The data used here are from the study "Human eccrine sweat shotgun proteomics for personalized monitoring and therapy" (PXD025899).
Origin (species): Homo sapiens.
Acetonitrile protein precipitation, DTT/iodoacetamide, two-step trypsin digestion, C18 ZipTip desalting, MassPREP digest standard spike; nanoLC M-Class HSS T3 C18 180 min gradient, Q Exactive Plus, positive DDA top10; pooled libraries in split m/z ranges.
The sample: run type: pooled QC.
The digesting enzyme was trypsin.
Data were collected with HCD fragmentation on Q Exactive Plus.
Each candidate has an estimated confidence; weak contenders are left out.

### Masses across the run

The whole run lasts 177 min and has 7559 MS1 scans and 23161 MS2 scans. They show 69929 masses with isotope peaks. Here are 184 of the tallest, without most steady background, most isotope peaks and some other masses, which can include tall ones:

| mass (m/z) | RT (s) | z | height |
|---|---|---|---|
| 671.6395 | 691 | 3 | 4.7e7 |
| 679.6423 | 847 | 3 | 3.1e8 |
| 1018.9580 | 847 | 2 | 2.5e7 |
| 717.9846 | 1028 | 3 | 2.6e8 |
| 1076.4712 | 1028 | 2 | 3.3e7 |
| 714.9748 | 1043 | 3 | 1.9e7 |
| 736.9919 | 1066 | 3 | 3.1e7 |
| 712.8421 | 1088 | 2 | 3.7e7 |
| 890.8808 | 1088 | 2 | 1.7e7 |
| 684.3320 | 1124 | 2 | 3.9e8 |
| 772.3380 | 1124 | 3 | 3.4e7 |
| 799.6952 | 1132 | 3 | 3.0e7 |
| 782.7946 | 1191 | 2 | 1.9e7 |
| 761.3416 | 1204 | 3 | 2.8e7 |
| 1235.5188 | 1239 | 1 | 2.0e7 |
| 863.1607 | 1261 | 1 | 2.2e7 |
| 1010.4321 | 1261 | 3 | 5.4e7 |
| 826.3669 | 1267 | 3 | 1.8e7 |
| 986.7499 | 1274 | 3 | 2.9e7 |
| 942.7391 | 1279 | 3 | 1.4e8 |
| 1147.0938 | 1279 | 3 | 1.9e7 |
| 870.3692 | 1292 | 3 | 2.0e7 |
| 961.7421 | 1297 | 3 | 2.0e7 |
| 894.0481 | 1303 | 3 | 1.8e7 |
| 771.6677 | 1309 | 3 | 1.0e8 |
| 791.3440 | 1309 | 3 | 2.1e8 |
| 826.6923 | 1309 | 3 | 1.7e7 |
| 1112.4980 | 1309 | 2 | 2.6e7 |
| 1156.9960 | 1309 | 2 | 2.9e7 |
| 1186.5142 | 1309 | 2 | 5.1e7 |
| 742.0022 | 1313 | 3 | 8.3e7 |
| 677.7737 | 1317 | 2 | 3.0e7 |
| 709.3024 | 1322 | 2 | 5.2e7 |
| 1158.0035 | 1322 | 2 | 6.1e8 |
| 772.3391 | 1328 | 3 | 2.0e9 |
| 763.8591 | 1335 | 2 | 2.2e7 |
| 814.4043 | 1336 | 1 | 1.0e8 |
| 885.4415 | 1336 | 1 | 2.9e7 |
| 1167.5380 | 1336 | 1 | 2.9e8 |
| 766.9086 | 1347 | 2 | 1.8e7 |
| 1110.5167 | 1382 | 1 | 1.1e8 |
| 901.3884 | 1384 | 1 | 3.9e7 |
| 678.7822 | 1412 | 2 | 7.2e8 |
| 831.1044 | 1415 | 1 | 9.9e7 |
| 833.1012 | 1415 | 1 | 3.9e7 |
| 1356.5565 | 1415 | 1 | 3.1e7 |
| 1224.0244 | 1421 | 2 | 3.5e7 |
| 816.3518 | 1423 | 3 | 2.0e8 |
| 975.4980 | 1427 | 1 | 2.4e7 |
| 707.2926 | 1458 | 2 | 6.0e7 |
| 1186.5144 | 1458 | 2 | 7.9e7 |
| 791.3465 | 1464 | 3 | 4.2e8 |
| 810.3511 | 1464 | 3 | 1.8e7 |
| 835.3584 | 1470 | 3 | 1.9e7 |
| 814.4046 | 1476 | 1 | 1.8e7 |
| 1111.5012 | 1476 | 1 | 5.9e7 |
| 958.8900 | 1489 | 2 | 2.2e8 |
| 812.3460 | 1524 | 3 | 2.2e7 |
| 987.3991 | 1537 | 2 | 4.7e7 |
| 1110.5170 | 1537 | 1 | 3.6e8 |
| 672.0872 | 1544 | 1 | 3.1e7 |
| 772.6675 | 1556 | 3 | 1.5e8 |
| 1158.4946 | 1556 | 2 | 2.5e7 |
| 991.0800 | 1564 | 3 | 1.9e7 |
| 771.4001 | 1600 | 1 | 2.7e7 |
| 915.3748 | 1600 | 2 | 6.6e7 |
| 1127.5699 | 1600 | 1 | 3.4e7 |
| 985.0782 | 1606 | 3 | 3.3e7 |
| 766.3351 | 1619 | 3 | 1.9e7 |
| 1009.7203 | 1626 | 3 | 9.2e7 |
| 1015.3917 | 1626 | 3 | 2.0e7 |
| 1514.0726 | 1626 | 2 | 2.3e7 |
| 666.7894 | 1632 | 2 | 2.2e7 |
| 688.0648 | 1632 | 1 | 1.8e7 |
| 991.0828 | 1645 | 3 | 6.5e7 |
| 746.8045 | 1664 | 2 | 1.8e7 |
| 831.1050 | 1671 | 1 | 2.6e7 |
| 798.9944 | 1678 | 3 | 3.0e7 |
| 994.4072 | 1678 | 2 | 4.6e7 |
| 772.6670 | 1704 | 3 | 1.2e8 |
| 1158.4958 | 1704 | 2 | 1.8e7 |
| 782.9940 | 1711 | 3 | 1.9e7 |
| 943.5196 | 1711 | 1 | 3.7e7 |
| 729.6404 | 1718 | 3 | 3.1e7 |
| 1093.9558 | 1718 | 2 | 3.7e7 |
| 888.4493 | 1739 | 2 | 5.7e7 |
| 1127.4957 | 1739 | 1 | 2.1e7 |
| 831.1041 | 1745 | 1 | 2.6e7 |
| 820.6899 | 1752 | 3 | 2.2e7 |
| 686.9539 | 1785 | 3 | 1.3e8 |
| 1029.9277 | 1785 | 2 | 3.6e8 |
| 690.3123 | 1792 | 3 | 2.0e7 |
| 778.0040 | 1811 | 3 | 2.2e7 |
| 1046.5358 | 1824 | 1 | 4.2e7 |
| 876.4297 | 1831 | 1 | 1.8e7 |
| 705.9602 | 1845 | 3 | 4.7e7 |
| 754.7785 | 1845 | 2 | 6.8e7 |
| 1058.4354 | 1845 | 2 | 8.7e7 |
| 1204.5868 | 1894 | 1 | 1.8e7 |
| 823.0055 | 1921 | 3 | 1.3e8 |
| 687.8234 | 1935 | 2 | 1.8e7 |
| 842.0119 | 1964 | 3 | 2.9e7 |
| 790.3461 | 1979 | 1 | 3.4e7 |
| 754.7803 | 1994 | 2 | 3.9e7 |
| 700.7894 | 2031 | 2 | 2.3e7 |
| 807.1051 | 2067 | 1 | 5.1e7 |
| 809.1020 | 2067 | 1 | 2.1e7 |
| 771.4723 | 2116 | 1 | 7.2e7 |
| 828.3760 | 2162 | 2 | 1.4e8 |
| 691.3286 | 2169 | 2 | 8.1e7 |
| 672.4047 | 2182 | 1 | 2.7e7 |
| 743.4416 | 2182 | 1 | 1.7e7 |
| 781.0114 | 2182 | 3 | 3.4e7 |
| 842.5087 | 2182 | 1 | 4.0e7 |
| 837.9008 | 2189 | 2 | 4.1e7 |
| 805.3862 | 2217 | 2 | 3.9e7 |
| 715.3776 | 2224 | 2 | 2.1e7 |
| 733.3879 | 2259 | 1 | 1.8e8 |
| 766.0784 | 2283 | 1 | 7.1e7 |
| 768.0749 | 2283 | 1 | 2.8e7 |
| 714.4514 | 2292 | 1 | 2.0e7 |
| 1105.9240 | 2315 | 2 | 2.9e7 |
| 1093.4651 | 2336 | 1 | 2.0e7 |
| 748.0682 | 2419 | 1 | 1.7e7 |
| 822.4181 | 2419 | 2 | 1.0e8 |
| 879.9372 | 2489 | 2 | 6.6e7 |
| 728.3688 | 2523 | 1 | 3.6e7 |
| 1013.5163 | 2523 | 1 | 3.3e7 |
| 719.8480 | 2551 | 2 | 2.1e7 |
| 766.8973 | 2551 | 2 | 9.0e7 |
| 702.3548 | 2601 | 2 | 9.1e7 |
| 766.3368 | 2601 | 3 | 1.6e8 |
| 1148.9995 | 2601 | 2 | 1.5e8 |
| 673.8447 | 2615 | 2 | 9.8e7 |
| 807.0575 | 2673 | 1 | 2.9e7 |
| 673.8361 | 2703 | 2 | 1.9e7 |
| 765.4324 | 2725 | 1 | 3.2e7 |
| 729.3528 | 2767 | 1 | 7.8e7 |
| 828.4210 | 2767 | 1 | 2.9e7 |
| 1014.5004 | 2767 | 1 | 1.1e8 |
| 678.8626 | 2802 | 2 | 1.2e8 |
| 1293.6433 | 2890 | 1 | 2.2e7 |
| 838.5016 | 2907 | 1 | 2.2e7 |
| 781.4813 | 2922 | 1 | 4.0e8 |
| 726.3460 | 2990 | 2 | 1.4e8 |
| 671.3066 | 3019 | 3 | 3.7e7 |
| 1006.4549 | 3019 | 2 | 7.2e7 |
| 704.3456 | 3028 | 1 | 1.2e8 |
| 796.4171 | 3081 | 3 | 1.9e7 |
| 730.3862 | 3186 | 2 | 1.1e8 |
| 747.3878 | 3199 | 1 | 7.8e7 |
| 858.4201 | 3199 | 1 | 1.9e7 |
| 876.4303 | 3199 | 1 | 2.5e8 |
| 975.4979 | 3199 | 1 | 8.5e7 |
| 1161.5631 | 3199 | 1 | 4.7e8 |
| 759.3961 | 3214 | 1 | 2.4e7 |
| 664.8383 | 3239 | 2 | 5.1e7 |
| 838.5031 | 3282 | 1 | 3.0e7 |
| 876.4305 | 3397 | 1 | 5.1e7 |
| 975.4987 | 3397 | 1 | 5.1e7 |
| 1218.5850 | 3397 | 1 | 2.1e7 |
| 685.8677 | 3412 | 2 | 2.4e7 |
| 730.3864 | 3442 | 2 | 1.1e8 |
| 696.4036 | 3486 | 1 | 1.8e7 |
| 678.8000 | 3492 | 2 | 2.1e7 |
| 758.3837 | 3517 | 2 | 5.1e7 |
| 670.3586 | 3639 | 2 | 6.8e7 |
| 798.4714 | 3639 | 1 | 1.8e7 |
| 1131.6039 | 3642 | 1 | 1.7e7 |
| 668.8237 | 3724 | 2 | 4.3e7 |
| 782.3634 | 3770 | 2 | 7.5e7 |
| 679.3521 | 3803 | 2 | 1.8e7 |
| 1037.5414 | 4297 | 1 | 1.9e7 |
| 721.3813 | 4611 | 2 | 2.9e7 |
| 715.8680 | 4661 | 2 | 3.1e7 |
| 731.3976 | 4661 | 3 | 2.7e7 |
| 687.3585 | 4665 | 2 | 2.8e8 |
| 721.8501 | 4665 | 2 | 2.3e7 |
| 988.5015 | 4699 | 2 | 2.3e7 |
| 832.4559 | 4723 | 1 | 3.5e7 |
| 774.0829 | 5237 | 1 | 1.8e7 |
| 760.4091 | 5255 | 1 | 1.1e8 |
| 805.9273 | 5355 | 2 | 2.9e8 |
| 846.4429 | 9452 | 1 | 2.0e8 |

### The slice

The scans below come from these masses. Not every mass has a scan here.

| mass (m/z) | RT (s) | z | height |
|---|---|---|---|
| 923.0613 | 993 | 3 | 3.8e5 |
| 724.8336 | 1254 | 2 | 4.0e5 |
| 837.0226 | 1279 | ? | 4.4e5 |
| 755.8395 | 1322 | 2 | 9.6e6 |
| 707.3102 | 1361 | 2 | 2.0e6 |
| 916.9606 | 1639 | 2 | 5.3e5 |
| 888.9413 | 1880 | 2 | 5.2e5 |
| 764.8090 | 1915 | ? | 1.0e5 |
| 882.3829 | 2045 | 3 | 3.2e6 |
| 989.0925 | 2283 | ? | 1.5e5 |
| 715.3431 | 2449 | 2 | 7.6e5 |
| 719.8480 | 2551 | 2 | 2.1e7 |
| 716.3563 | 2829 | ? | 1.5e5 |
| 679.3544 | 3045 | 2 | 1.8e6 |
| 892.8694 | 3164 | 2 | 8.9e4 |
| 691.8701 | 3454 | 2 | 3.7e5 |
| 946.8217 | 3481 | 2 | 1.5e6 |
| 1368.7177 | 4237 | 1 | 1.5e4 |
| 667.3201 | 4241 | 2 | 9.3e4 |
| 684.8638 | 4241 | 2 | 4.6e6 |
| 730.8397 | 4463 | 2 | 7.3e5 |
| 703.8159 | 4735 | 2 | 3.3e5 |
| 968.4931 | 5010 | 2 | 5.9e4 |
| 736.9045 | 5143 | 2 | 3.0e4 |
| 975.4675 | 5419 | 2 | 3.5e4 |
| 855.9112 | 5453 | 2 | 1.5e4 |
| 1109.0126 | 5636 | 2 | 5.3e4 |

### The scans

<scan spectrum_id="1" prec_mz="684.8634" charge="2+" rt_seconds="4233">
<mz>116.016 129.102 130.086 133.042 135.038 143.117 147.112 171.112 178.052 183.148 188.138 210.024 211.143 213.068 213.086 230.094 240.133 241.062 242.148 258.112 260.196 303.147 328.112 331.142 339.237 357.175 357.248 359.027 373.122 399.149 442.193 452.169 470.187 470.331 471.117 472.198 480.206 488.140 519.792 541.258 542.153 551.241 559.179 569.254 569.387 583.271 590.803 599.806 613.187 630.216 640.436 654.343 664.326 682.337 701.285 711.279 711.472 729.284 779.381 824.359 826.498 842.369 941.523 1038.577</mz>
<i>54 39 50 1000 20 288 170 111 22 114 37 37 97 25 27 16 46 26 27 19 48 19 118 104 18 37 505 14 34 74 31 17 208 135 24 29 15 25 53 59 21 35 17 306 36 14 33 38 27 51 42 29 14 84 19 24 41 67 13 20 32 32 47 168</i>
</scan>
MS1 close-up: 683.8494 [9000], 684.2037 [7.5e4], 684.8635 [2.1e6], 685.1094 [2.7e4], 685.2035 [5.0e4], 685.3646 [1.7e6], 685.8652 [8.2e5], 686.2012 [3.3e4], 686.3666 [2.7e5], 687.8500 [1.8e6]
Labelled peaks: {"147.112": "y1", "260.196": "y2", "357.248": "y3", "470.331": "y4", "640.436": "y6", "711.472": "y7", "826.498": "y8", "941.523": "y9", "1038.577": "y10", "519.792": "y10++", "599.806": "y11++", "171.112": "b2", "331.142": "b3", "729.284": "b7", "129.102": "y1-H2O", "130.086": "y1-NH3", "339.237": "y3-H2O", "590.803": "y11-H2O++", "711.279": "b7-H2O", "143.117": "a2", "303.147": "a3", "701.285": "a7", "242.148": "internal AAV", "328.112": "internal PDD", "357.175": "internal DAAV", "399.149": "internal PDDA", "470.187": "internal PDDAA", "488.140": "internal C[Carbamidomethyl]PDD", "569.254": "internal PDDAAV", "133.042": "immonium C(cam)"}
Rank 1: GIC[Carbamidomethyl]PDDAAVIPIK, almost certain

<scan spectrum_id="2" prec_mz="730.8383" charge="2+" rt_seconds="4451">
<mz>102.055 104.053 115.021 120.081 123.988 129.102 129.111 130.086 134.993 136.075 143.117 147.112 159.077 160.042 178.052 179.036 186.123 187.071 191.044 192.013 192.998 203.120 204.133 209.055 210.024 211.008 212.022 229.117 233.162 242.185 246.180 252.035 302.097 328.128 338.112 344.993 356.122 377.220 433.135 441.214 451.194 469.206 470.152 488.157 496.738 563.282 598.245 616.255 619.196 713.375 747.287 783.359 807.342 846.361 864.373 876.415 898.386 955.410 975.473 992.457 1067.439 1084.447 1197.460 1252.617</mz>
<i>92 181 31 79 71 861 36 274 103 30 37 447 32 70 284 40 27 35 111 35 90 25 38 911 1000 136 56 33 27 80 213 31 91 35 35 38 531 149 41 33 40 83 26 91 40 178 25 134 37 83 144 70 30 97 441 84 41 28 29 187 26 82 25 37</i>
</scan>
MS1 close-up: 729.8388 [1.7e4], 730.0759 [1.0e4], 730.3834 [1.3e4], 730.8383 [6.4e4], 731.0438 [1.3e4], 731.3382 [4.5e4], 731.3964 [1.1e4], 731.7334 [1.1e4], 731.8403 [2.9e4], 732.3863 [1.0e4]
Labelled peaks: {"147.112": "y1", "246.180": "y2", "377.220": "y3", "563.282": "y5", "807.342": "y7", "864.373": "y8", "992.457": "y9", "496.738": "y9++", "1252.617": "y11", "209.055": "b2", "356.122": "b3", "469.206": "b4", "783.359": "b7", "898.386": "b8", "955.410": "b9", "1084.447": "b10", "129.102": "y1-H2O", "130.086": "y1-NH3", "846.361": "y8-H2O", "191.044": "b2-H2O", "338.112": "b3-H2O", "451.194": "b4-H2O", "328.128": "a3", "159.077": "internal GE-CO", "186.123": "internal KG", "187.071": "internal GE", "242.185": "internal LK", "302.097": "internal GED", "433.135": "internal DGEM", "102.055": "immonium E", "104.053": "immonium M", "120.081": "immonium F"}
Rank 1: EGFLKGEDGEMVK, carrying a sodium ion in place of a proton (+21.982 Da) at an undetermined site, highly likely

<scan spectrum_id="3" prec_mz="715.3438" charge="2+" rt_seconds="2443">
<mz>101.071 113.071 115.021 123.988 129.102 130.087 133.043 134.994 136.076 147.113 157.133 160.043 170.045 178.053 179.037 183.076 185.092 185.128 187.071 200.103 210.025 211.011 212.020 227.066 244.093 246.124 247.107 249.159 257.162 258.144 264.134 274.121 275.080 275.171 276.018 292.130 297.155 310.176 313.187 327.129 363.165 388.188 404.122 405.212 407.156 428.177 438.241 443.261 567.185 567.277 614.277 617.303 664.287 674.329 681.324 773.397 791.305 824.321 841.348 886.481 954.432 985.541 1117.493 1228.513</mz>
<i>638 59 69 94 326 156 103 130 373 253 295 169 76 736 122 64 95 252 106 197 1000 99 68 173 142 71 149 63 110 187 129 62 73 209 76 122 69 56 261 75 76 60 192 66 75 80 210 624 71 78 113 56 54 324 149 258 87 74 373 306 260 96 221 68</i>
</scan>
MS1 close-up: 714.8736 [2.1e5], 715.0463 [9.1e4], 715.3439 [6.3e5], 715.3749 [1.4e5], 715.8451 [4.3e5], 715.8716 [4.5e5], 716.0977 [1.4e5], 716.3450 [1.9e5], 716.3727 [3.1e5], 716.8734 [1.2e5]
Labelled peaks: {"147.113": "y1", "275.171": "y2", "567.277": "y4", "681.324": "y5", "841.348": "y6", "954.432": "y7", "1117.493": "y8", "185.128": "b2", "313.187": "b3", "129.102": "y1-H2O", "130.087": "y1-NH3", "257.162": "y2-H2O", "258.144": "y2-NH3", "664.287": "y5-NH3", "824.321": "y6-NH3", "614.277": "y9-H2O++", "157.133": "a2", "363.165": "internal AQY", "404.122": "internal C[Carbamidomethyl]NE", "405.212": "internal QYL", "407.156": "internal NEY", "567.185": "internal C[Carbamidomethyl]NEY", "101.071": "immonium Q", "133.043": "immonium C(cam)", "136.076": "immonium Y"}
Rank 1: LAQYLC[Carbamidomethyl]NEYQK, almost certain

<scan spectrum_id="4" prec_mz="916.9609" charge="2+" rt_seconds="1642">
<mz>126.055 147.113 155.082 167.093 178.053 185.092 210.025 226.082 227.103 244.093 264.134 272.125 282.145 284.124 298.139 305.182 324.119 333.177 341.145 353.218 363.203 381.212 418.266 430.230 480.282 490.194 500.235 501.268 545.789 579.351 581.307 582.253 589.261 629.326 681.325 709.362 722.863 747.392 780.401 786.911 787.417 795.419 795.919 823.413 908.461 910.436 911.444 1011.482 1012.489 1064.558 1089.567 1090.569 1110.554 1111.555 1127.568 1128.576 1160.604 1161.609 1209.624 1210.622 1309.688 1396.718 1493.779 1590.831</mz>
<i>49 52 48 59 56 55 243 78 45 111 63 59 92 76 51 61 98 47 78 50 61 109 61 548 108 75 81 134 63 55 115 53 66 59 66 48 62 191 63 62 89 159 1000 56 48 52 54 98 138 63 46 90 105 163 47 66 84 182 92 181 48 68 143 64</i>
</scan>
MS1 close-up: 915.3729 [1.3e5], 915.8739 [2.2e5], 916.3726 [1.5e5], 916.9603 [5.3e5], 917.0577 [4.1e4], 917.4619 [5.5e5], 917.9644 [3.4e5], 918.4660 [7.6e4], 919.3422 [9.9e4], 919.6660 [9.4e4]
Labelled peaks: {"147.113": "y1", "333.177": "y3", "430.230": "y4", "501.268": "y5", "629.326": "y6", "823.413": "y7", "910.436": "y8", "1011.482": "y9", "1110.554": "y10", "1209.624": "y11", "795.419": "y15++", "244.093": "b2", "341.145": "b3", "786.911": "y15-NH3++", "226.082": "b2-H2O", "324.119": "b3-NH3", "264.134": "internal PPS-H2O", "282.145": "internal PPS", "284.124": "internal PGE", "381.212": "internal PPSV", "480.282": "internal PPSVV", "579.351": "internal PPSVVV", "787.417": "y15-NH3++ 13C", "911.444": "y8 13C"}
Rank 1: QDPPSVVVTSH[Carbamidomethyl]QAPGEK, highly likely

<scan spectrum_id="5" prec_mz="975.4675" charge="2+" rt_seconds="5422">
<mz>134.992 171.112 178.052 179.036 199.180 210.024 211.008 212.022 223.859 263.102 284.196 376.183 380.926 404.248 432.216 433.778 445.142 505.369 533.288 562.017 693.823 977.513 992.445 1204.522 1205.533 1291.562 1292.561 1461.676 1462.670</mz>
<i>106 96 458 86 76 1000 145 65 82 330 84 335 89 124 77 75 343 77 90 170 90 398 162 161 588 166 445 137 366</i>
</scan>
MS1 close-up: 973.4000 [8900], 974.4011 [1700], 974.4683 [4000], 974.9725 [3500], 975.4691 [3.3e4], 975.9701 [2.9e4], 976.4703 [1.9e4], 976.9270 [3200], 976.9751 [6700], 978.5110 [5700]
Labelled peaks: {"404.248": "y4", "533.288": "y5", "992.445": "y9", "1204.522": "y11", "1291.562": "y12", "1461.676": "y14", "263.102": "b2", "376.183": "b3", "693.823": "y13-H2O++", "284.196": "internal IIG"}
Rank 1: FDIIGLSPDSQEDESGIK, highly likely

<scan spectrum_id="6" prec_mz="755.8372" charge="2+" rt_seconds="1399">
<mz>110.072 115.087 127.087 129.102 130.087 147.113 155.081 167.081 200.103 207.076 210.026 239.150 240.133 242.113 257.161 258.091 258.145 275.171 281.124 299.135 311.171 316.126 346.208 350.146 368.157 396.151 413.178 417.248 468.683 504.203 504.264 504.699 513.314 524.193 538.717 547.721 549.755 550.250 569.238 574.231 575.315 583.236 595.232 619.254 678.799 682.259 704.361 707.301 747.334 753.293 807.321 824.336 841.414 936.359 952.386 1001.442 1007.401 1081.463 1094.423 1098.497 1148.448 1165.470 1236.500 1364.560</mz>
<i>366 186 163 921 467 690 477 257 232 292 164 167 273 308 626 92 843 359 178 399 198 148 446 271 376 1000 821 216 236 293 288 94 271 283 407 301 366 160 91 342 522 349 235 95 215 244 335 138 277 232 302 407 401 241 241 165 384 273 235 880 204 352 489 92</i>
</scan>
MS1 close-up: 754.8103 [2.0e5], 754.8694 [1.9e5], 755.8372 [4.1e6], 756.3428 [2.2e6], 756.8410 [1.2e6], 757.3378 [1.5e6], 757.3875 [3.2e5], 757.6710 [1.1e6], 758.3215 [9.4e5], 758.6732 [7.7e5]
Labelled peaks: {"147.113": "y1", "275.171": "y2", "346.208": "y3", "417.248": "y4", "575.315": "y6", "704.361": "y7", "841.414": "y8", "1001.442": "y9", "1098.497": "y10", "549.755": "y10++", "678.799": "y13++", "707.301": "y14++", "155.081": "b2", "242.113": "b3", "299.135": "b4", "413.178": "b5", "807.321": "b8", "936.359": "b9", "468.683": "b9++", "1007.401": "b10", "504.203": "b10++", "1094.423": "b11", "547.721": "b11++", "1165.470": "b12", "583.236": "b12++", "1236.500": "b13", "1364.560": "b14", "129.102": "y1-H2O", "130.087": "y1-NH3", "257.161": "y2-H2O", "258.145": "y2-NH3", "1081.463": "y10-NH3", "281.124": "b4-H2O", "396.151": "b5-NH3", "538.717": "b11-H2O++", "1148.448": "b12-NH3", "574.231": "b12-H2O++", "127.087": "a2", "747.334": "precursor-NH3++", "200.103": "internal AQ", "258.091": "internal PC[Carbamidomethyl]", "316.126": "internal GSGN", "524.193": "internal PC[Carbamidomethyl]HE", "595.232": "internal PC[Carbamidomethyl]HEA", "682.259": "internal PC[Carbamidomethyl]HEAS", "110.072": "immonium H"}
Rank 1: PGSGNPC[Carbamidomethyl]HEASAAQK, almost certain

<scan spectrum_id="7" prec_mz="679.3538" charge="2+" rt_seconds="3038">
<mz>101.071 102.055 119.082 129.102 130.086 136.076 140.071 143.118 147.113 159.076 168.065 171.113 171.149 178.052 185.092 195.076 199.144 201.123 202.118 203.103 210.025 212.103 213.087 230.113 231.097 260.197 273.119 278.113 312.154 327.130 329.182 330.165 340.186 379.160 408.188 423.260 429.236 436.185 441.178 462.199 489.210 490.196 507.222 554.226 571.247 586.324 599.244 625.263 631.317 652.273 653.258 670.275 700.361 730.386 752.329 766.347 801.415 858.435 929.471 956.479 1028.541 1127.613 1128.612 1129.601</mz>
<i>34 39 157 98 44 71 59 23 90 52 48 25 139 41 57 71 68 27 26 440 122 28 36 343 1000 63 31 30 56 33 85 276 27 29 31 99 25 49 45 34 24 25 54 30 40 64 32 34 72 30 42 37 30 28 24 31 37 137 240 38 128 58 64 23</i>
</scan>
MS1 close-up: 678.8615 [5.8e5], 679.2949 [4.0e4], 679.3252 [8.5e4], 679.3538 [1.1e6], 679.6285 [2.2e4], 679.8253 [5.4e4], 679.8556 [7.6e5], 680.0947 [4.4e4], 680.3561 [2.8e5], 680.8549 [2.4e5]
Labelled peaks: {"147.113": "y1", "260.197": "y2", "423.260": "y3", "586.324": "y4", "700.361": "y5", "801.415": "y6", "858.435": "y7", "929.471": "y8", "1028.541": "y9", "1127.613": "y10", "231.097": "b2", "330.165": "b3", "429.236": "b4", "129.102": "y1-H2O", "130.086": "y1-NH3", "213.087": "b2-H2O", "312.154": "b3-H2O", "203.103": "a2", "143.118": "internal VA-CO", "159.076": "internal GT", "171.113": "internal VA", "171.149": "internal VV-CO", "199.144": "internal VV", "212.103": "internal AGT-H2O", "230.113": "internal AGT", "273.119": "internal GTN", "278.113": "internal NY", "329.182": "internal VAGT", "379.160": "internal TNY", "436.185": "internal GTNY", "441.178": "internal NYY", "136.076": "immonium Y", "1128.612": "y10 13C"}
Rank 1: TQ[Deamidated]VVAGTNYYIK, almost certain

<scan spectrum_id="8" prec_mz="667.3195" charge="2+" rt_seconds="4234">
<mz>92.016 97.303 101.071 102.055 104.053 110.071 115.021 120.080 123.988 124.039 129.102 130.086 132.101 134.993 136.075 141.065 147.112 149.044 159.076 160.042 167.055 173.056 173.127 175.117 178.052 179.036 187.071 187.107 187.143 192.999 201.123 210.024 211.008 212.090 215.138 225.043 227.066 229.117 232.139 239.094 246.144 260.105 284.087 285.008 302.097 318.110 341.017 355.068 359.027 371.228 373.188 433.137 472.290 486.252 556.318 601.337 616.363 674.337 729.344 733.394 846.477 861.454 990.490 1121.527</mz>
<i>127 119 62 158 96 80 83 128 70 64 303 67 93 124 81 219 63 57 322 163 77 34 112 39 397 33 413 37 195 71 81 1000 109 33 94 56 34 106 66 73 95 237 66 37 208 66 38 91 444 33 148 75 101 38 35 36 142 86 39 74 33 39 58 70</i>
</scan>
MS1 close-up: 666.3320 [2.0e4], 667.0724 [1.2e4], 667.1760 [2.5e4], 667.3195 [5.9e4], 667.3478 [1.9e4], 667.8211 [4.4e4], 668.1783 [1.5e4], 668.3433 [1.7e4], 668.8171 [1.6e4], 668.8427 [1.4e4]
Labelled peaks: {"132.101": "y1", "246.144": "y2", "616.363": "y5", "846.477": "y7", "187.071": "b2", "302.097": "b3", "229.117": "y2-NH3", "284.087": "b3-H2O", "159.076": "a2", "318.110": "internal GEM", "371.228": "internal KLE", "433.137": "internal DGEM", "472.290": "internal MVKL", "102.055": "immonium E", "104.053": "immonium M"}
Rank 1: GEDGEMVKLENL, almost certain

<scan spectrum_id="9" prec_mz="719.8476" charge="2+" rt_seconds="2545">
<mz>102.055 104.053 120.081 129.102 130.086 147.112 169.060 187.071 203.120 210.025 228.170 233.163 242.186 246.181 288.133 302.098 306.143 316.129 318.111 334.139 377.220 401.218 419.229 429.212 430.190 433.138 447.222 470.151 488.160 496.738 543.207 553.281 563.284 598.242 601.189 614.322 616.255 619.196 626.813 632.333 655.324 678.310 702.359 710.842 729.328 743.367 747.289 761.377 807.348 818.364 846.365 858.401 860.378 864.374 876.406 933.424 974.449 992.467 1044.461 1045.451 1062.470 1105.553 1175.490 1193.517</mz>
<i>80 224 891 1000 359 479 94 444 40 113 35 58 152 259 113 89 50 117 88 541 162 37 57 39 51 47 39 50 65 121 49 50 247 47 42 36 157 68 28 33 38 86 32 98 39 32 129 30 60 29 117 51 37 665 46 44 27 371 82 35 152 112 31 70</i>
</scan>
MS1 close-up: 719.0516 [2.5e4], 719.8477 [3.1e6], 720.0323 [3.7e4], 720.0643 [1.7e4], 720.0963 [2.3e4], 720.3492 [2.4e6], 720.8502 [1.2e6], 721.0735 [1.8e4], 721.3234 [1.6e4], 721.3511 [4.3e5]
Against scan 2, the neutral mass is about 21.98 Da lighter. Recurring here: that scan's y1, y2, y3, y5, y7, y8, y9 and y9++. Shifted by that mass: scan 2's b2 to 187.071, b3 to 334.139, b4 to 447.222, b7 to 761.377, b8 to 876.406.
Labelled peaks: {"147.112": "y1", "246.181": "y2", "377.220": "y3", "563.284": "y5", "678.310": "y6", "807.348": "y7", "864.374": "y8", "992.467": "y9", "496.738": "y9++", "1105.553": "y10", "553.281": "y10++", "626.813": "y11++", "655.324": "y12++", "187.071": "b2", "334.139": "b3", "447.222": "b4", "632.333": "b6", "761.377": "b7", "876.406": "b8", "933.424": "b9", "1062.470": "b10", "1193.517": "b11", "129.102": "y1-H2O", "130.086": "y1-NH3", "228.170": "y2-H2O", "846.365": "y8-H2O", "974.449": "y9-H2O", "169.060": "b2-H2O", "316.129": "b3-H2O", "429.212": "b4-H2O", "614.322": "b6-H2O", "743.367": "b7-H2O", "858.401": "b8-H2O", "430.190": "b8-NH3++", "1044.461": "b10-H2O", "1045.451": "b10-NH3", "1175.490": "b11-H2O", "102.055": "a1", "306.143": "a3", "419.229": "a4", "710.842": "precursor-H2O++", "242.186": "internal LK", "302.098": "internal GED", "318.111": "internal GEM", "433.138": "internal DGEM", "104.053": "immonium M", "120.081": "immonium F"}
Rank 1: EGFLKGEDGEMVK, almost certain

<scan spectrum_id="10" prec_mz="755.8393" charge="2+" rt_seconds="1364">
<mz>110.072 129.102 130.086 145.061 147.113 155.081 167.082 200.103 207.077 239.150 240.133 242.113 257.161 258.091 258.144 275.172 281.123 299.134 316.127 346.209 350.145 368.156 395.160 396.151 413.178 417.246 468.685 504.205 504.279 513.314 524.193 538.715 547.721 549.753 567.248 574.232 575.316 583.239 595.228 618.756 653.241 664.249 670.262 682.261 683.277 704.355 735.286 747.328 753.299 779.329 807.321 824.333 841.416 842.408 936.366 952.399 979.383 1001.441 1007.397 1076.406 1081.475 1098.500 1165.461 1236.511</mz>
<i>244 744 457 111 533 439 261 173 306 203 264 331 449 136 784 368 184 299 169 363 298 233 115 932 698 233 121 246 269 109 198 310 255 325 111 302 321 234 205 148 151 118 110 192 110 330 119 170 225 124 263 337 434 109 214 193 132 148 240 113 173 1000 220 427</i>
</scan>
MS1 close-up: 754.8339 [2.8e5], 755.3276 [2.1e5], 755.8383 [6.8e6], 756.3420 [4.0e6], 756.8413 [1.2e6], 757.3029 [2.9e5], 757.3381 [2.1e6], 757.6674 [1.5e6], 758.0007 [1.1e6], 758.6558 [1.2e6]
Same precursor as scan 6. The peaks in common include that scan's y3, y4, y6, y7, y8, y9, y10 and y10++.
Labelled peaks: {"147.113": "y1", "275.172": "y2", "346.209": "y3", "417.246": "y4", "504.279": "y5", "575.316": "y6", "704.355": "y7", "841.416": "y8", "1001.441": "y9", "1098.500": "y10", "549.753": "y10++", "155.081": "b2", "242.113": "b3", "299.134": "b4", "413.178": "b5", "670.262": "b7", "807.321": "b8", "936.366": "b9", "468.685": "b9++", "1007.397": "b10", "504.205": "b10++", "547.721": "b11++", "1165.461": "b12", "583.239": "b12++", "1236.511": "b13", "618.756": "b13++", "129.102": "y1-H2O", "130.086": "y1-NH3", "257.161": "y2-H2O", "258.144": "y2-NH3", "1081.475": "y10-NH3", "281.123": "b4-H2O", "396.151": "b5-NH3", "653.241": "b7-NH3", "538.715": "b11-H2O++", "574.232": "b12-H2O++", "779.329": "a8", "747.328": "precursor-NH3++", "145.061": "internal GS", "200.103": "internal AQ", "258.091": "internal PC[Carbamidomethyl]", "316.127": "internal GSGN", "524.193": "internal PC[Carbamidomethyl]HE", "595.228": "internal PC[Carbamidomethyl]HEA", "682.261": "internal PC[Carbamidomethyl]HEAS", "110.072": "immonium H"}
Rank 1: PGSGNPC[Carbamidomethyl]HEASAAQK, almost certain

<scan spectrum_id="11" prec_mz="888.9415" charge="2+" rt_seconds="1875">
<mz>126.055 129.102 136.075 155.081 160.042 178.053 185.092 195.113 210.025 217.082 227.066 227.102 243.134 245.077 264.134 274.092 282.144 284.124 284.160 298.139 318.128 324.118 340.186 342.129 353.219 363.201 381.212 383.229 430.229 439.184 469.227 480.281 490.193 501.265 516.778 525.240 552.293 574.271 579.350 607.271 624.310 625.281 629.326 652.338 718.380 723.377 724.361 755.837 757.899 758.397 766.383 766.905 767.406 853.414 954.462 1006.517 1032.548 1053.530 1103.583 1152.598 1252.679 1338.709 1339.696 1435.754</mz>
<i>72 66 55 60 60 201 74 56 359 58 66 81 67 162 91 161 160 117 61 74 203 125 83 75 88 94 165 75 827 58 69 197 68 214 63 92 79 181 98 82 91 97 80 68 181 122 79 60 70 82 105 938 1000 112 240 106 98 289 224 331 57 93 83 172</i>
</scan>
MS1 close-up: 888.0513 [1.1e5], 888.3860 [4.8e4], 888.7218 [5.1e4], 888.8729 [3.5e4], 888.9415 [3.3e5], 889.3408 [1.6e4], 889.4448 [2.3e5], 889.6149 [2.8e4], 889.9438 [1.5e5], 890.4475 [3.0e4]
Compared with scan 4, this peptide measures about 56.04 Da lighter. Recurring here: scan 4's y4, y5 and y6.
Labelled peaks: {"430.229": "y4", "501.265": "y5", "629.326": "y6", "766.383": "y7", "853.414": "y8", "954.462": "y9", "1053.530": "y10", "1152.598": "y11", "1338.709": "y13", "1435.754": "y14", "718.380": "y14++", "766.905": "y15++", "245.077": "b2", "342.129": "b3", "439.184": "b4", "625.281": "b6", "129.102": "y1-H2O", "757.899": "y15-H2O++", "758.397": "y15-NH3++", "227.066": "b2-H2O", "324.118": "b3-H2O", "607.271": "b6-H2O", "217.082": "a2", "155.081": "internal PG", "185.092": "internal PS", "195.113": "internal PP", "264.134": "internal PPS-H2O", "282.144": "internal PPS", "284.124": "internal PGE", "284.160": "internal PSV", "381.212": "internal PPSV", "383.229": "internal PSVV", "480.281": "internal PPSVV", "579.350": "internal PPSVVV", "767.406": "y15++ 13C"}
Rank 1: Q[Deamidated]DPPSVVVTSHQAPGEK, almost certain

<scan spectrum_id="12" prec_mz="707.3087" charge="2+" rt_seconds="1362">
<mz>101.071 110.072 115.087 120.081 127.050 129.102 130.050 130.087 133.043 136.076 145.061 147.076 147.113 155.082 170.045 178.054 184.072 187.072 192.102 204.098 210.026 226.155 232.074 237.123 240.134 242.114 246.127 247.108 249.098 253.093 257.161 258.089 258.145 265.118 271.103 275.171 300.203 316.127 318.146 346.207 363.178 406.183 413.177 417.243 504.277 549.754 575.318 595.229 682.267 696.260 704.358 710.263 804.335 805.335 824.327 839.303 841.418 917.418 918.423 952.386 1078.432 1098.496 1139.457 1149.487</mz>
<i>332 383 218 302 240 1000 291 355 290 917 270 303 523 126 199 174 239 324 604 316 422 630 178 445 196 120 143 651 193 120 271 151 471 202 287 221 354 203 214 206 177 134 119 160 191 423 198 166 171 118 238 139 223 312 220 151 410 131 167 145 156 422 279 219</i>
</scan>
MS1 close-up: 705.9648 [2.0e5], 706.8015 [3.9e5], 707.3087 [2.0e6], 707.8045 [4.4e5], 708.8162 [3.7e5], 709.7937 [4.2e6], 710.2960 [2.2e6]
Compared with scan 6, the neutral mass is about 97.06 Da lighter. Shared peaks include scan 6's y2, y3, y4, y6, y7, y8, y10 and y10++. Moved by the same mass: that scan's b3 to 145.061 (b2 here), b5 to 316.127 (b4 here), b8 to 710.263 (b7 here), b9 to 839.303 (b8 here), b13 to 1139.457 (b12 here).
Labelled peaks: {"147.113": "y1", "275.171": "y2", "346.207": "y3", "417.243": "y4", "504.277": "y5", "575.318": "y6", "704.358": "y7", "841.418": "y8", "1098.496": "y10", "549.754": "y10++", "145.061": "b2", "316.127": "b4", "413.177": "b5", "710.263": "b7", "839.303": "b8", "1139.457": "b12", "129.102": "y1-H2O", "130.087": "y1-NH3", "257.161": "y2-H2O", "258.145": "y2-NH3", "127.050": "b2-H2O", "184.072": "b3-H2O", "595.229": "internal PC[Carbamidomethyl]HEA", "101.071": "immonium Q", "110.072": "immonium H", "133.043": "immonium C(cam)"}
Rank 1: GSGNPC[Carbamidomethyl]HEASAAQK, highly likely

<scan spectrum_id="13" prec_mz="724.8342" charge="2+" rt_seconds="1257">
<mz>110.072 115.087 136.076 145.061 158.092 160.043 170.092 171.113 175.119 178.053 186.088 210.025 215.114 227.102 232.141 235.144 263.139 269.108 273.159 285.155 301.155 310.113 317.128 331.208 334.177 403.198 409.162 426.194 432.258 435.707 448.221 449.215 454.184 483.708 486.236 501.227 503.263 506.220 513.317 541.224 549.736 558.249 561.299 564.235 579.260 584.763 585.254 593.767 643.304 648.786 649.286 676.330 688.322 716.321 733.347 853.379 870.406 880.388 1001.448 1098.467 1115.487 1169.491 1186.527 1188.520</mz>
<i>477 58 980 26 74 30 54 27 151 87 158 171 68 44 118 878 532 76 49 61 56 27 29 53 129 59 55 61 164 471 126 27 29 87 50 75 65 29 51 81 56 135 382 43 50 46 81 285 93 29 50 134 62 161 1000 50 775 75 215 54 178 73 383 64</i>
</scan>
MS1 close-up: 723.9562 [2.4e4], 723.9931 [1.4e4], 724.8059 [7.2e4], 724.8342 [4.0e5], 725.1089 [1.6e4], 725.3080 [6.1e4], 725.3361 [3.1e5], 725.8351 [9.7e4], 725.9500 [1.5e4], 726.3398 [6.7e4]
Labelled peaks: {"175.119": "y1", "232.141": "y2", "331.208": "y3", "432.258": "y4", "561.299": "y5", "676.330": "y6", "733.347": "y7", "870.406": "y8", "435.707": "y8++", "1001.448": "y9", "501.227": "y9++", "1115.487": "y10", "558.249": "y10++", "1186.527": "y11", "593.767": "y11++", "643.304": "y12++", "263.139": "b2", "334.177": "b3", "448.221": "b4", "579.260": "b5", "716.321": "b6", "158.092": "y1-NH3", "215.114": "y2-NH3", "853.379": "y8-NH3", "1098.467": "y10-NH3", "549.736": "y10-NH3++", "1169.491": "y11-NH3", "584.763": "y11-H2O++", "585.254": "y11-NH3++", "235.144": "a2", "688.322": "a6", "171.113": "internal VA", "186.088": "internal AN", "269.108": "internal MH", "285.155": "internal VAN", "310.113": "internal HGD", "317.128": "internal ANM", "454.184": "internal ANMH", "110.072": "immonium H", "136.076": "immonium Y"}
Rank 1: YVANMHGDETVGR, almost certain

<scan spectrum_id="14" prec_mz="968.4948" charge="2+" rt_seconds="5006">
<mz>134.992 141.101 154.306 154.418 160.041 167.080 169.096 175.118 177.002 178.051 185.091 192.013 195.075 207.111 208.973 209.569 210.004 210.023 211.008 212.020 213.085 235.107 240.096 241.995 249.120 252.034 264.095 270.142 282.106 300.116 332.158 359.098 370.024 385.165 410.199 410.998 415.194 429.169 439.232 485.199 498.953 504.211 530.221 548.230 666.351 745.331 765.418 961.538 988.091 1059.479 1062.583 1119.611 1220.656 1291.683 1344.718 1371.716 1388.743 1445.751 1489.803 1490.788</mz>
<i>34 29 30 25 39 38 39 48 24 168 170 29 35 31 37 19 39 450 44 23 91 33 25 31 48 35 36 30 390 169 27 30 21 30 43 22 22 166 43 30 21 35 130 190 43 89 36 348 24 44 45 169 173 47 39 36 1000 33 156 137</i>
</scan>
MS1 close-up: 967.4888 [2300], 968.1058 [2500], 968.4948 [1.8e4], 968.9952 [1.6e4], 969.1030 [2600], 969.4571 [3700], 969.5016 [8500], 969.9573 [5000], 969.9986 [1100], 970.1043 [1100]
Labelled peaks: {"175.118": "y1", "666.351": "y6", "765.418": "y7", "961.538": "y9", "1062.583": "y10", "1119.611": "y11", "1220.656": "y12", "1291.683": "y13", "1388.743": "y14", "213.085": "b2", "300.116": "b3", "548.230": "b5", "1371.716": "y14-NH3", "195.075": "b2-H2O", "282.106": "b3-H2O", "429.169": "b4-H2O", "530.221": "b5-H2O", "185.091": "a2", "141.101": "internal PA-CO", "169.096": "internal PA", "207.111": "internal SF-CO", "235.107": "internal SF", "249.120": "internal FT", "270.142": "internal TPA", "332.158": "internal PSF"}
Rank 1: DPSFTPATGTPVVGGLTYR, almost certain

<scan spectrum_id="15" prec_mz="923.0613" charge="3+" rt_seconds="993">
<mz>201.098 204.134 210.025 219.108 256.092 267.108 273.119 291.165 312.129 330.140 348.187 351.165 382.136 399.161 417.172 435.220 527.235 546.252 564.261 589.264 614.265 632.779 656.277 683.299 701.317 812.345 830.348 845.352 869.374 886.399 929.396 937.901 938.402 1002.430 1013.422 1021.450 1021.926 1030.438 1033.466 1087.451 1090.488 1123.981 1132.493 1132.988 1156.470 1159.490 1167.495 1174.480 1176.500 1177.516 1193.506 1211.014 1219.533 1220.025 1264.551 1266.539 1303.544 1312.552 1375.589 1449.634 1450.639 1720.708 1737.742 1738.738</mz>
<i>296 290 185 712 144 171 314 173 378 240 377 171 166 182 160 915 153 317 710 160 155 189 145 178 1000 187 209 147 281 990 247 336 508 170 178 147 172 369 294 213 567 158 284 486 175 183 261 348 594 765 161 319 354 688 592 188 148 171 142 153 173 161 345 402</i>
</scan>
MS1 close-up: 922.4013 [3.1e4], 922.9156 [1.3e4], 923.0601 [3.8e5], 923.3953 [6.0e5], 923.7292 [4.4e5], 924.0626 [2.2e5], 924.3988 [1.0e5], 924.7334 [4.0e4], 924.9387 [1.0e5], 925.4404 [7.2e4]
Labelled peaks: {"204.134": "y2", "291.165": "y3", "348.187": "y4", "435.220": "y5", "564.261": "y6", "701.317": "y7", "351.165": "y7++", "886.399": "y9", "1033.466": "y10", "1090.488": "y11", "1177.516": "y12", "589.264": "y12++", "1264.551": "y13", "632.779": "y13++", "1449.634": "y15", "1737.742": "y19", "869.374": "y19++", "937.901": "y20++", "1132.493": "y24++", "330.140": "b4", "417.172": "b5", "1030.438": "b11", "1087.451": "b12", "1174.480": "b13", "546.252": "y6-H2O", "812.345": "y8-NH3", "1720.708": "y19-NH3", "929.396": "y20-NH3++", "1021.926": "y22-NH3++", "1123.981": "y24-NH3++", "1167.495": "y25-NH3++", "1211.014": "y26-NH3++", "1303.544": "y28-NH3++", "312.129": "b4-H2O", "399.161": "b5-H2O", "1156.470": "b13-H2O", "1002.430": "a11", "267.108": "internal HE", "273.119": "internal SGQ", "938.402": "y20++ 13C", "1132.988": "y24++ 13C", "1450.639": "y15 13C", "1738.738": "y19 13C"}
Rank 1: GSGQSSGFGQHGSGSGQSSGFGQHESGSGK, almost certain

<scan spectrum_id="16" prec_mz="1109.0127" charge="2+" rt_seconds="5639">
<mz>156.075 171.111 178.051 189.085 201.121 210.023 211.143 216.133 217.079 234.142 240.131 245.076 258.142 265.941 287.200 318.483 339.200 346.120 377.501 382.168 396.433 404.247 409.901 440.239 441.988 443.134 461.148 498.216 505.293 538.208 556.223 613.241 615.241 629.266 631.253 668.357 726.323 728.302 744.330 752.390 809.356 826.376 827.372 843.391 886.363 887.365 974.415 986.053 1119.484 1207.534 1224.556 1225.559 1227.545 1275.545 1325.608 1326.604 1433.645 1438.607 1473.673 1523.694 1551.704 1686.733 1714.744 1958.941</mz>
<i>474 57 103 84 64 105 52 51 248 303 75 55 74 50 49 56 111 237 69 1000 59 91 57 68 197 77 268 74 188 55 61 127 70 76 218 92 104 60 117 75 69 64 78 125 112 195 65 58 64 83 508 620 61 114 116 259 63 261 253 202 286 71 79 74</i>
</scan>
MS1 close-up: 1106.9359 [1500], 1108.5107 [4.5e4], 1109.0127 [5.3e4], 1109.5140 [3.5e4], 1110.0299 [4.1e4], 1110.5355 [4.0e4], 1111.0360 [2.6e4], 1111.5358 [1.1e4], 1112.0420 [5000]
Labelled peaks: {"156.075": "y1", "382.168": "y3", "728.302": "y6", "886.363": "y8", "1224.556": "y11", "1325.608": "y12", "171.111": "b2", "258.142": "b3", "631.253": "b6", "744.330": "b7", "1207.534": "y11-NH3", "240.131": "b3-H2O", "498.216": "b5-H2O", "613.241": "b6-H2O", "726.323": "b7-H2O", "339.200": "internal PLQ", "346.120": "internal SEE", "461.148": "internal SEED", "887.365": "y8 13C", "1225.559": "y11 13C", "1326.604": "y12 13C"}
Rank 1: GLSEEDIFTPLQTGSC[Carbamidomethyl]VPEH with an M+1 precursor, almost certain

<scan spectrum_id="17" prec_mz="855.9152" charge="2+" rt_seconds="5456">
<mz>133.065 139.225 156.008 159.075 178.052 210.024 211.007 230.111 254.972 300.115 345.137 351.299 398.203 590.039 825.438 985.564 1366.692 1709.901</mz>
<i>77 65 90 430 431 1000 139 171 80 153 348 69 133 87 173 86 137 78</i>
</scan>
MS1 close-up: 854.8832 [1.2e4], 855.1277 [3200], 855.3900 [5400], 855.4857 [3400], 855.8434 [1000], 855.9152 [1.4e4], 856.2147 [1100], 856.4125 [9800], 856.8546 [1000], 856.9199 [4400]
Labelled peaks: no ion series assigned
Rank 1: no confident match

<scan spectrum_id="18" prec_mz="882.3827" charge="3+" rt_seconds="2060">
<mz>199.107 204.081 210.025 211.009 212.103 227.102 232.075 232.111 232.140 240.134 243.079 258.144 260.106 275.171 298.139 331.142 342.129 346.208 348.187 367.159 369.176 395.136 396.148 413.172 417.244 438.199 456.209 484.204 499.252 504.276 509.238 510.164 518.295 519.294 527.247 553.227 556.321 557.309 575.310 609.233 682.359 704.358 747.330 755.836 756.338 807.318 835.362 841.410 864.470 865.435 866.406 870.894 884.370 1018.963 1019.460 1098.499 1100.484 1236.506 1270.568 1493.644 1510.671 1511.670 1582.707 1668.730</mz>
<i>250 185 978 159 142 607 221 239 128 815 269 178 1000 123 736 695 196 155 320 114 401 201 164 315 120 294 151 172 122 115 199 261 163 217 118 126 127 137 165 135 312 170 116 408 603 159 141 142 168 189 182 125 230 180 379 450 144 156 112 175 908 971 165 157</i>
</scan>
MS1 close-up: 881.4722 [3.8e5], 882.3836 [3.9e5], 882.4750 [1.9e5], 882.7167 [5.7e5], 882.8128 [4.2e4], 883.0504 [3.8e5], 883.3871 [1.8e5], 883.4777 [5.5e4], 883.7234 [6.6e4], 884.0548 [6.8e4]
Compared with scan 10, the neutral mass is about 1134.46 Da heavier. Shared peaks include scan 10's y2, y3, y4, y5, y6, y7, y8 and y10.
Labelled peaks: {"275.171": "y2", "346.208": "y3", "417.244": "y4", "504.276": "y5", "575.310": "y6", "704.358": "y7", "841.410": "y8", "1098.499": "y10", "1510.671": "y15", "755.836": "y15++", "1668.730": "y17", "1018.963": "y21++", "260.106": "b2", "331.142": "b3", "609.233": "b5", "258.144": "y2-NH3", "1493.644": "y15-NH3", "747.330": "y15-NH3++", "232.111": "a2", "298.139": "internal PEA", "342.129": "internal DPE", "369.176": "internal PEAA", "395.136": "internal C[Carbamidomethyl]AY", "456.209": "internal PEAAS", "510.164": "internal C[Carbamidomethyl]AYD", "527.247": "internal PEAASA", "756.338": "y15++ 13C", "1019.460": "y21++ 13C", "1511.670": "y15 13C"}
Rank 1: VC[Carbamidomethyl]AYDPEAASAPGSGNPC[Carbamidomethyl]HEASAAQK, almost certain

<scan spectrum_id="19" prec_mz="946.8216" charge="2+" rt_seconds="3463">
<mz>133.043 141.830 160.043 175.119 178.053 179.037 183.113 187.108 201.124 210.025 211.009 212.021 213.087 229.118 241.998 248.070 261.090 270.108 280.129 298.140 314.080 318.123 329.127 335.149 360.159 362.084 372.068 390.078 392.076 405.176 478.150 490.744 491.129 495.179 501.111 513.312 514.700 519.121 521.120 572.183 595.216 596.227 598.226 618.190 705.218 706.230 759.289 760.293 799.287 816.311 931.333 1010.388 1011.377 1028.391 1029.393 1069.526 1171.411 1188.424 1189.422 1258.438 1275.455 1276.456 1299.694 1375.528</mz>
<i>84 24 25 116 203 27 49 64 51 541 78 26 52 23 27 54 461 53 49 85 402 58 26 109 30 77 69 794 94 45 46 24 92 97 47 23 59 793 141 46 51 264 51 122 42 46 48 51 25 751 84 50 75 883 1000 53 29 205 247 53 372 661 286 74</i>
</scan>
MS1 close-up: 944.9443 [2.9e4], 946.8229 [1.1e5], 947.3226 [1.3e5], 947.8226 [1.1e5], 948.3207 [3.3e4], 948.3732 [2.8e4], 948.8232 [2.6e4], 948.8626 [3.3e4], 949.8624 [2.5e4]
Labelled peaks: {"175.119": "y1", "335.149": "y2", "495.179": "y3", "596.227": "y4", "759.289": "y5", "816.311": "y6", "931.333": "y7", "1028.391": "y8", "514.700": "y8++", "1188.424": "y9", "1275.455": "y10", "390.078": "b3", "519.121": "b4", "618.190": "b5", "705.218": "b6", "318.123": "y2-NH3", "478.150": "y3-NH3", "799.287": "y6-NH3", "1010.388": "y8-H2O", "1258.438": "y10-NH3", "372.068": "b3-H2O", "501.111": "b4-H2O", "362.084": "a3", "491.129": "a4", "187.108": "internal VS", "201.124": "internal EV-CO", "213.087": "internal PD", "229.118": "internal EV", "248.070": "internal SC[Carbamidomethyl]", "261.090": "internal ME", "270.108": "internal PDG", "360.159": "internal MEV", "133.043": "immonium C(cam)", "1029.393": "y8 13C", "1189.422": "y9 13C"}
Rank 1: C[Pyro-carbamidomethyl]DMEVSC[Carbamidomethyl]PDGYTC[Carbamidomethyl]C[Carbamidomethyl]R, more likely than not

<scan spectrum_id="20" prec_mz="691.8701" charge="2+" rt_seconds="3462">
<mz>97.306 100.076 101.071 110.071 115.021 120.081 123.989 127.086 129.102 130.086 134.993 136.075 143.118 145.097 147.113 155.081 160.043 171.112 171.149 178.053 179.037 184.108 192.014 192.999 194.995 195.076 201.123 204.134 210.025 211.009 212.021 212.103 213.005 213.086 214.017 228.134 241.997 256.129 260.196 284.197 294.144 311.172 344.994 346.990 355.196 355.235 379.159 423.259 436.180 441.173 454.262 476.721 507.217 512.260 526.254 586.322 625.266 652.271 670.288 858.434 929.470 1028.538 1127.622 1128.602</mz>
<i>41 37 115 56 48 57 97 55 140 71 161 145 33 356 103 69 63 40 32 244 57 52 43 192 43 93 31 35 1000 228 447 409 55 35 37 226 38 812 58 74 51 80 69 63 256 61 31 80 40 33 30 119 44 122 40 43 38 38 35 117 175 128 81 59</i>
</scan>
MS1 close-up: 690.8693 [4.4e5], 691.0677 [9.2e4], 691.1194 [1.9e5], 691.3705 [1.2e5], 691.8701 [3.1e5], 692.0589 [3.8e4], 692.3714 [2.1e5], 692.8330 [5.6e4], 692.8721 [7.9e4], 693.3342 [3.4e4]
Relative to scan 7, the neutral mass is about 25.03 Da heavier. The peaks in common include that scan's y1, y2, y3, y4, y7, y8 and y9. Moved by the same mass: that scan's b2 to 256.129, b3 to 355.196, b4 to 454.262.
Labelled peaks: {"147.113": "y1", "260.196": "y2", "423.259": "y3", "586.322": "y4", "858.434": "y7", "929.470": "y8", "1028.538": "y9", "256.129": "b2", "355.196": "b3", "454.262": "b4", "129.102": "y1-H2O", "130.086": "y1-NH3", "100.076": "a1", "228.134": "a2", "379.159": "internal TNY", "436.180": "internal GTNY", "441.173": "internal NYY", "101.071": "immonium Q", "136.075": "immonium Y"}
Rank 1: [Delta:H(2)C(2)]-TQVVAGTNYYIK, highly likely

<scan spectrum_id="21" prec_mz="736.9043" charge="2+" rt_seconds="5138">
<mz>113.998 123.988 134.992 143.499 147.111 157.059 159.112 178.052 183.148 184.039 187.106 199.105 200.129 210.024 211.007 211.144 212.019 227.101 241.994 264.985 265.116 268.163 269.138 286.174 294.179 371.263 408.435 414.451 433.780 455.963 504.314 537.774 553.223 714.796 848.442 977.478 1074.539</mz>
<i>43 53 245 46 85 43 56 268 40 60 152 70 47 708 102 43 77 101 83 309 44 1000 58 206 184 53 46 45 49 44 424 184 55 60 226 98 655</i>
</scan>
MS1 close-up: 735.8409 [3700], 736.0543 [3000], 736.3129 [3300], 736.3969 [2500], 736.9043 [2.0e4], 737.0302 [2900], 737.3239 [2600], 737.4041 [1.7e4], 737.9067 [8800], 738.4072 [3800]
Labelled peaks: {"147.111": "y1", "294.179": "y2", "504.314": "y4", "848.442": "y8", "977.478": "y9", "1074.539": "y10", "537.774": "y10++", "187.106": "b2", "286.174": "b3", "268.163": "b3-H2O", "159.112": "a2", "183.148": "internal LP-CO", "199.105": "internal TP", "211.144": "internal LP", "227.101": "internal PE"}
Rank 1: VSVLPEGGETPLFK, almost certain

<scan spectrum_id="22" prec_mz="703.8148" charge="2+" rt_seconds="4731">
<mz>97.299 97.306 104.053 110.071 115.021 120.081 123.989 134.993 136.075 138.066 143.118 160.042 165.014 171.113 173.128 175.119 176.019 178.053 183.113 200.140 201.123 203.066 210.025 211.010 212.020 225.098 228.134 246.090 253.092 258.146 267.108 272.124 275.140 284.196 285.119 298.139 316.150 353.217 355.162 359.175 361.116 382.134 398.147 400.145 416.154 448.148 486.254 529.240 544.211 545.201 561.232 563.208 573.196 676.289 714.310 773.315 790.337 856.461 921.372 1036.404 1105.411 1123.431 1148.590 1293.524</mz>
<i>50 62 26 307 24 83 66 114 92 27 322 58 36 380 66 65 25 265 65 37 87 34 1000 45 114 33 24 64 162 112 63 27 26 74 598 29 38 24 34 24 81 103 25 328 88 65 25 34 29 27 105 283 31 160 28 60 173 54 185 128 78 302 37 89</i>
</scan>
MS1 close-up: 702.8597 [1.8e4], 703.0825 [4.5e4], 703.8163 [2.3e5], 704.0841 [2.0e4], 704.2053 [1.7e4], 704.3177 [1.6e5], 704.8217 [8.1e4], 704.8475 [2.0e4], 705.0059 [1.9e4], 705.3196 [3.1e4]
Labelled peaks: {"285.119": "y2", "400.145": "y3", "563.208": "y4", "676.289": "y5", "790.337": "y6", "921.372": "y7", "1036.404": "y8", "1123.431": "y9", "1293.524": "y11", "171.113": "b2", "284.196": "b3", "486.254": "b5", "267.108": "y2-H2O", "382.134": "y3-H2O", "545.201": "y4-H2O", "773.315": "y6-NH3", "1105.411": "y9-H2O", "353.217": "b4-H2O", "714.310": "b7-NH3", "143.118": "a2", "173.128": "internal LS-CO", "183.113": "internal LS-H2O", "200.140": "internal NL-CO", "201.123": "internal LS", "203.066": "internal SD", "225.098": "internal DH-CO", "228.134": "internal NL", "246.090": "internal MN", "253.092": "internal DH", "258.146": "internal GLS", "298.139": "internal LSD-H2O", "316.150": "internal LSD", "359.175": "internal MNL", "361.116": "internal DMN", "416.154": "internal YDH", "448.148": "internal SDMN", "529.240": "internal LYDH", "104.053": "immonium M", "110.071": "immonium H", "136.075": "immonium Y"}
Rank 1: LGLSDMNLYDHE, almost certain

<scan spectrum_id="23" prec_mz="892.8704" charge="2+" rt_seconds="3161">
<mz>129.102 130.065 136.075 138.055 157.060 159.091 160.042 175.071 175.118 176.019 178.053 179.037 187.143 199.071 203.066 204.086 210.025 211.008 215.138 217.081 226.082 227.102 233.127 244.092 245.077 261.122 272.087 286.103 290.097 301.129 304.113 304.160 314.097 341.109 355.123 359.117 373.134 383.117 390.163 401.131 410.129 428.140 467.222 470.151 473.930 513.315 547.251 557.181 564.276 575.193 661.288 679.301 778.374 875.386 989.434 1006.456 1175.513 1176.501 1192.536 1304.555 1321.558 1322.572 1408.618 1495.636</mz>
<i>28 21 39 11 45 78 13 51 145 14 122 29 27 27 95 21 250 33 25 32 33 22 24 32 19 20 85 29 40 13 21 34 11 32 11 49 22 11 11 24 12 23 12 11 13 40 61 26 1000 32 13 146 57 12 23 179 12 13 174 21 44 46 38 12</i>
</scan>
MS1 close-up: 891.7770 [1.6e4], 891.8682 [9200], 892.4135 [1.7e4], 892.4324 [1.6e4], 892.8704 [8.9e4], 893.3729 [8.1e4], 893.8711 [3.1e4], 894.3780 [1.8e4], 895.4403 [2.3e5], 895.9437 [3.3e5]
Labelled peaks: {"175.118": "y1", "304.160": "y2", "467.222": "y3", "564.276": "y4", "679.301": "y5", "778.374": "y6", "1006.456": "y8", "1192.536": "y9", "661.288": "y10++", "1408.618": "y11", "1495.636": "y12", "203.066": "b2", "290.097": "b3", "547.251": "y4-NH3", "875.386": "y7-NH3", "989.434": "y8-NH3", "1175.513": "y9-NH3", "1304.555": "y10-NH3", "272.087": "b3-H2O", "359.117": "b4-H2O", "575.193": "b6-H2O", "175.071": "a2", "199.071": "internal SE-H2O", "217.081": "internal SE", "233.127": "internal PY-CO", "261.122": "internal PY", "286.103": "internal SSE-H2O", "301.129": "internal WN", "304.113": "internal SSE", "390.163": "internal PYE", "136.075": "immonium Y", "159.091": "immonium W"}
Rank 1: SDSSSEWNNVDPYER, almost certain

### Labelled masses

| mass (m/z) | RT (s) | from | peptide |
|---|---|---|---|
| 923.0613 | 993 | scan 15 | GSGQSSGFGQHGSGSGQSSGFGQHESGSGK |
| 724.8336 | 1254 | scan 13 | YVANMHGDETVGR |
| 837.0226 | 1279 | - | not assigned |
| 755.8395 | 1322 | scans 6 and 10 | PGSGNPC[Carbamidomethyl]HEASAAQK |
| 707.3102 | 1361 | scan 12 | GSGNPC[Carbamidomethyl]HEASAAQK |
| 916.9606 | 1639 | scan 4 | QDPPSVVVTSH[Carbamidomethyl]QAPGEK |
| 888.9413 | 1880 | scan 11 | Q[Deamidated]DPPSVVVTSHQAPGEK |
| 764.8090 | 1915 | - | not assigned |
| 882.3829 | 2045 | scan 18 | VC[Carbamidomethyl]AYDPEAASAPGSGNPC[Carbamidomethyl]HEASAAQK |
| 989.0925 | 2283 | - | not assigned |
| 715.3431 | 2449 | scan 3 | LAQYLC[Carbamidomethyl]NEYQK |
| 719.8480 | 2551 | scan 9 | EGFLKGEDGEMVK |
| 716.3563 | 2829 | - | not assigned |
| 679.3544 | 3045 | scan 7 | TQ[Deamidated]VVAGTNYYIK |
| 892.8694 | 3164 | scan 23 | SDSSSEWNNVDPYER |
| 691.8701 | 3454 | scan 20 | [Delta:H(2)C(2)]-TQVVAGTNYYIK |
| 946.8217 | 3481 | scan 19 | C[Pyro-carbamidomethyl]DMEVSC[Carbamidomethyl]PDGYTC[Carbamidomethyl]C[Carbamidomethyl]R (uncertain) |
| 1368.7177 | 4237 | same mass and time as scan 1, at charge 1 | GIC[Carbamidomethyl]PDDAAVIPIK |
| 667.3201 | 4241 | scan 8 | GEDGEMVKLENL |
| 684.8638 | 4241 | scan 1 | GIC[Carbamidomethyl]PDDAAVIPIK |
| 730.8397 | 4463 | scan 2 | EGFLKGEDGEMVK and a sodium ion in place of a proton (+21.982 Da), position not fixed by the fragments |
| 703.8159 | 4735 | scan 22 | LGLSDMNLYDHE |
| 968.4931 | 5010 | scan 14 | DPSFTPATGTPVVGGLTYR |
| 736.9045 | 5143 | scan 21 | VSVLPEGGETPLFK |
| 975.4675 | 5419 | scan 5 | FDIIGLSPDSQEDESGIK |
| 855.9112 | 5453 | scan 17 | not assigned |
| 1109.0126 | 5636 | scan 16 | GLSEEDIFTPLQTGSC[Carbamidomethyl]VPEH with an M+1 precursor |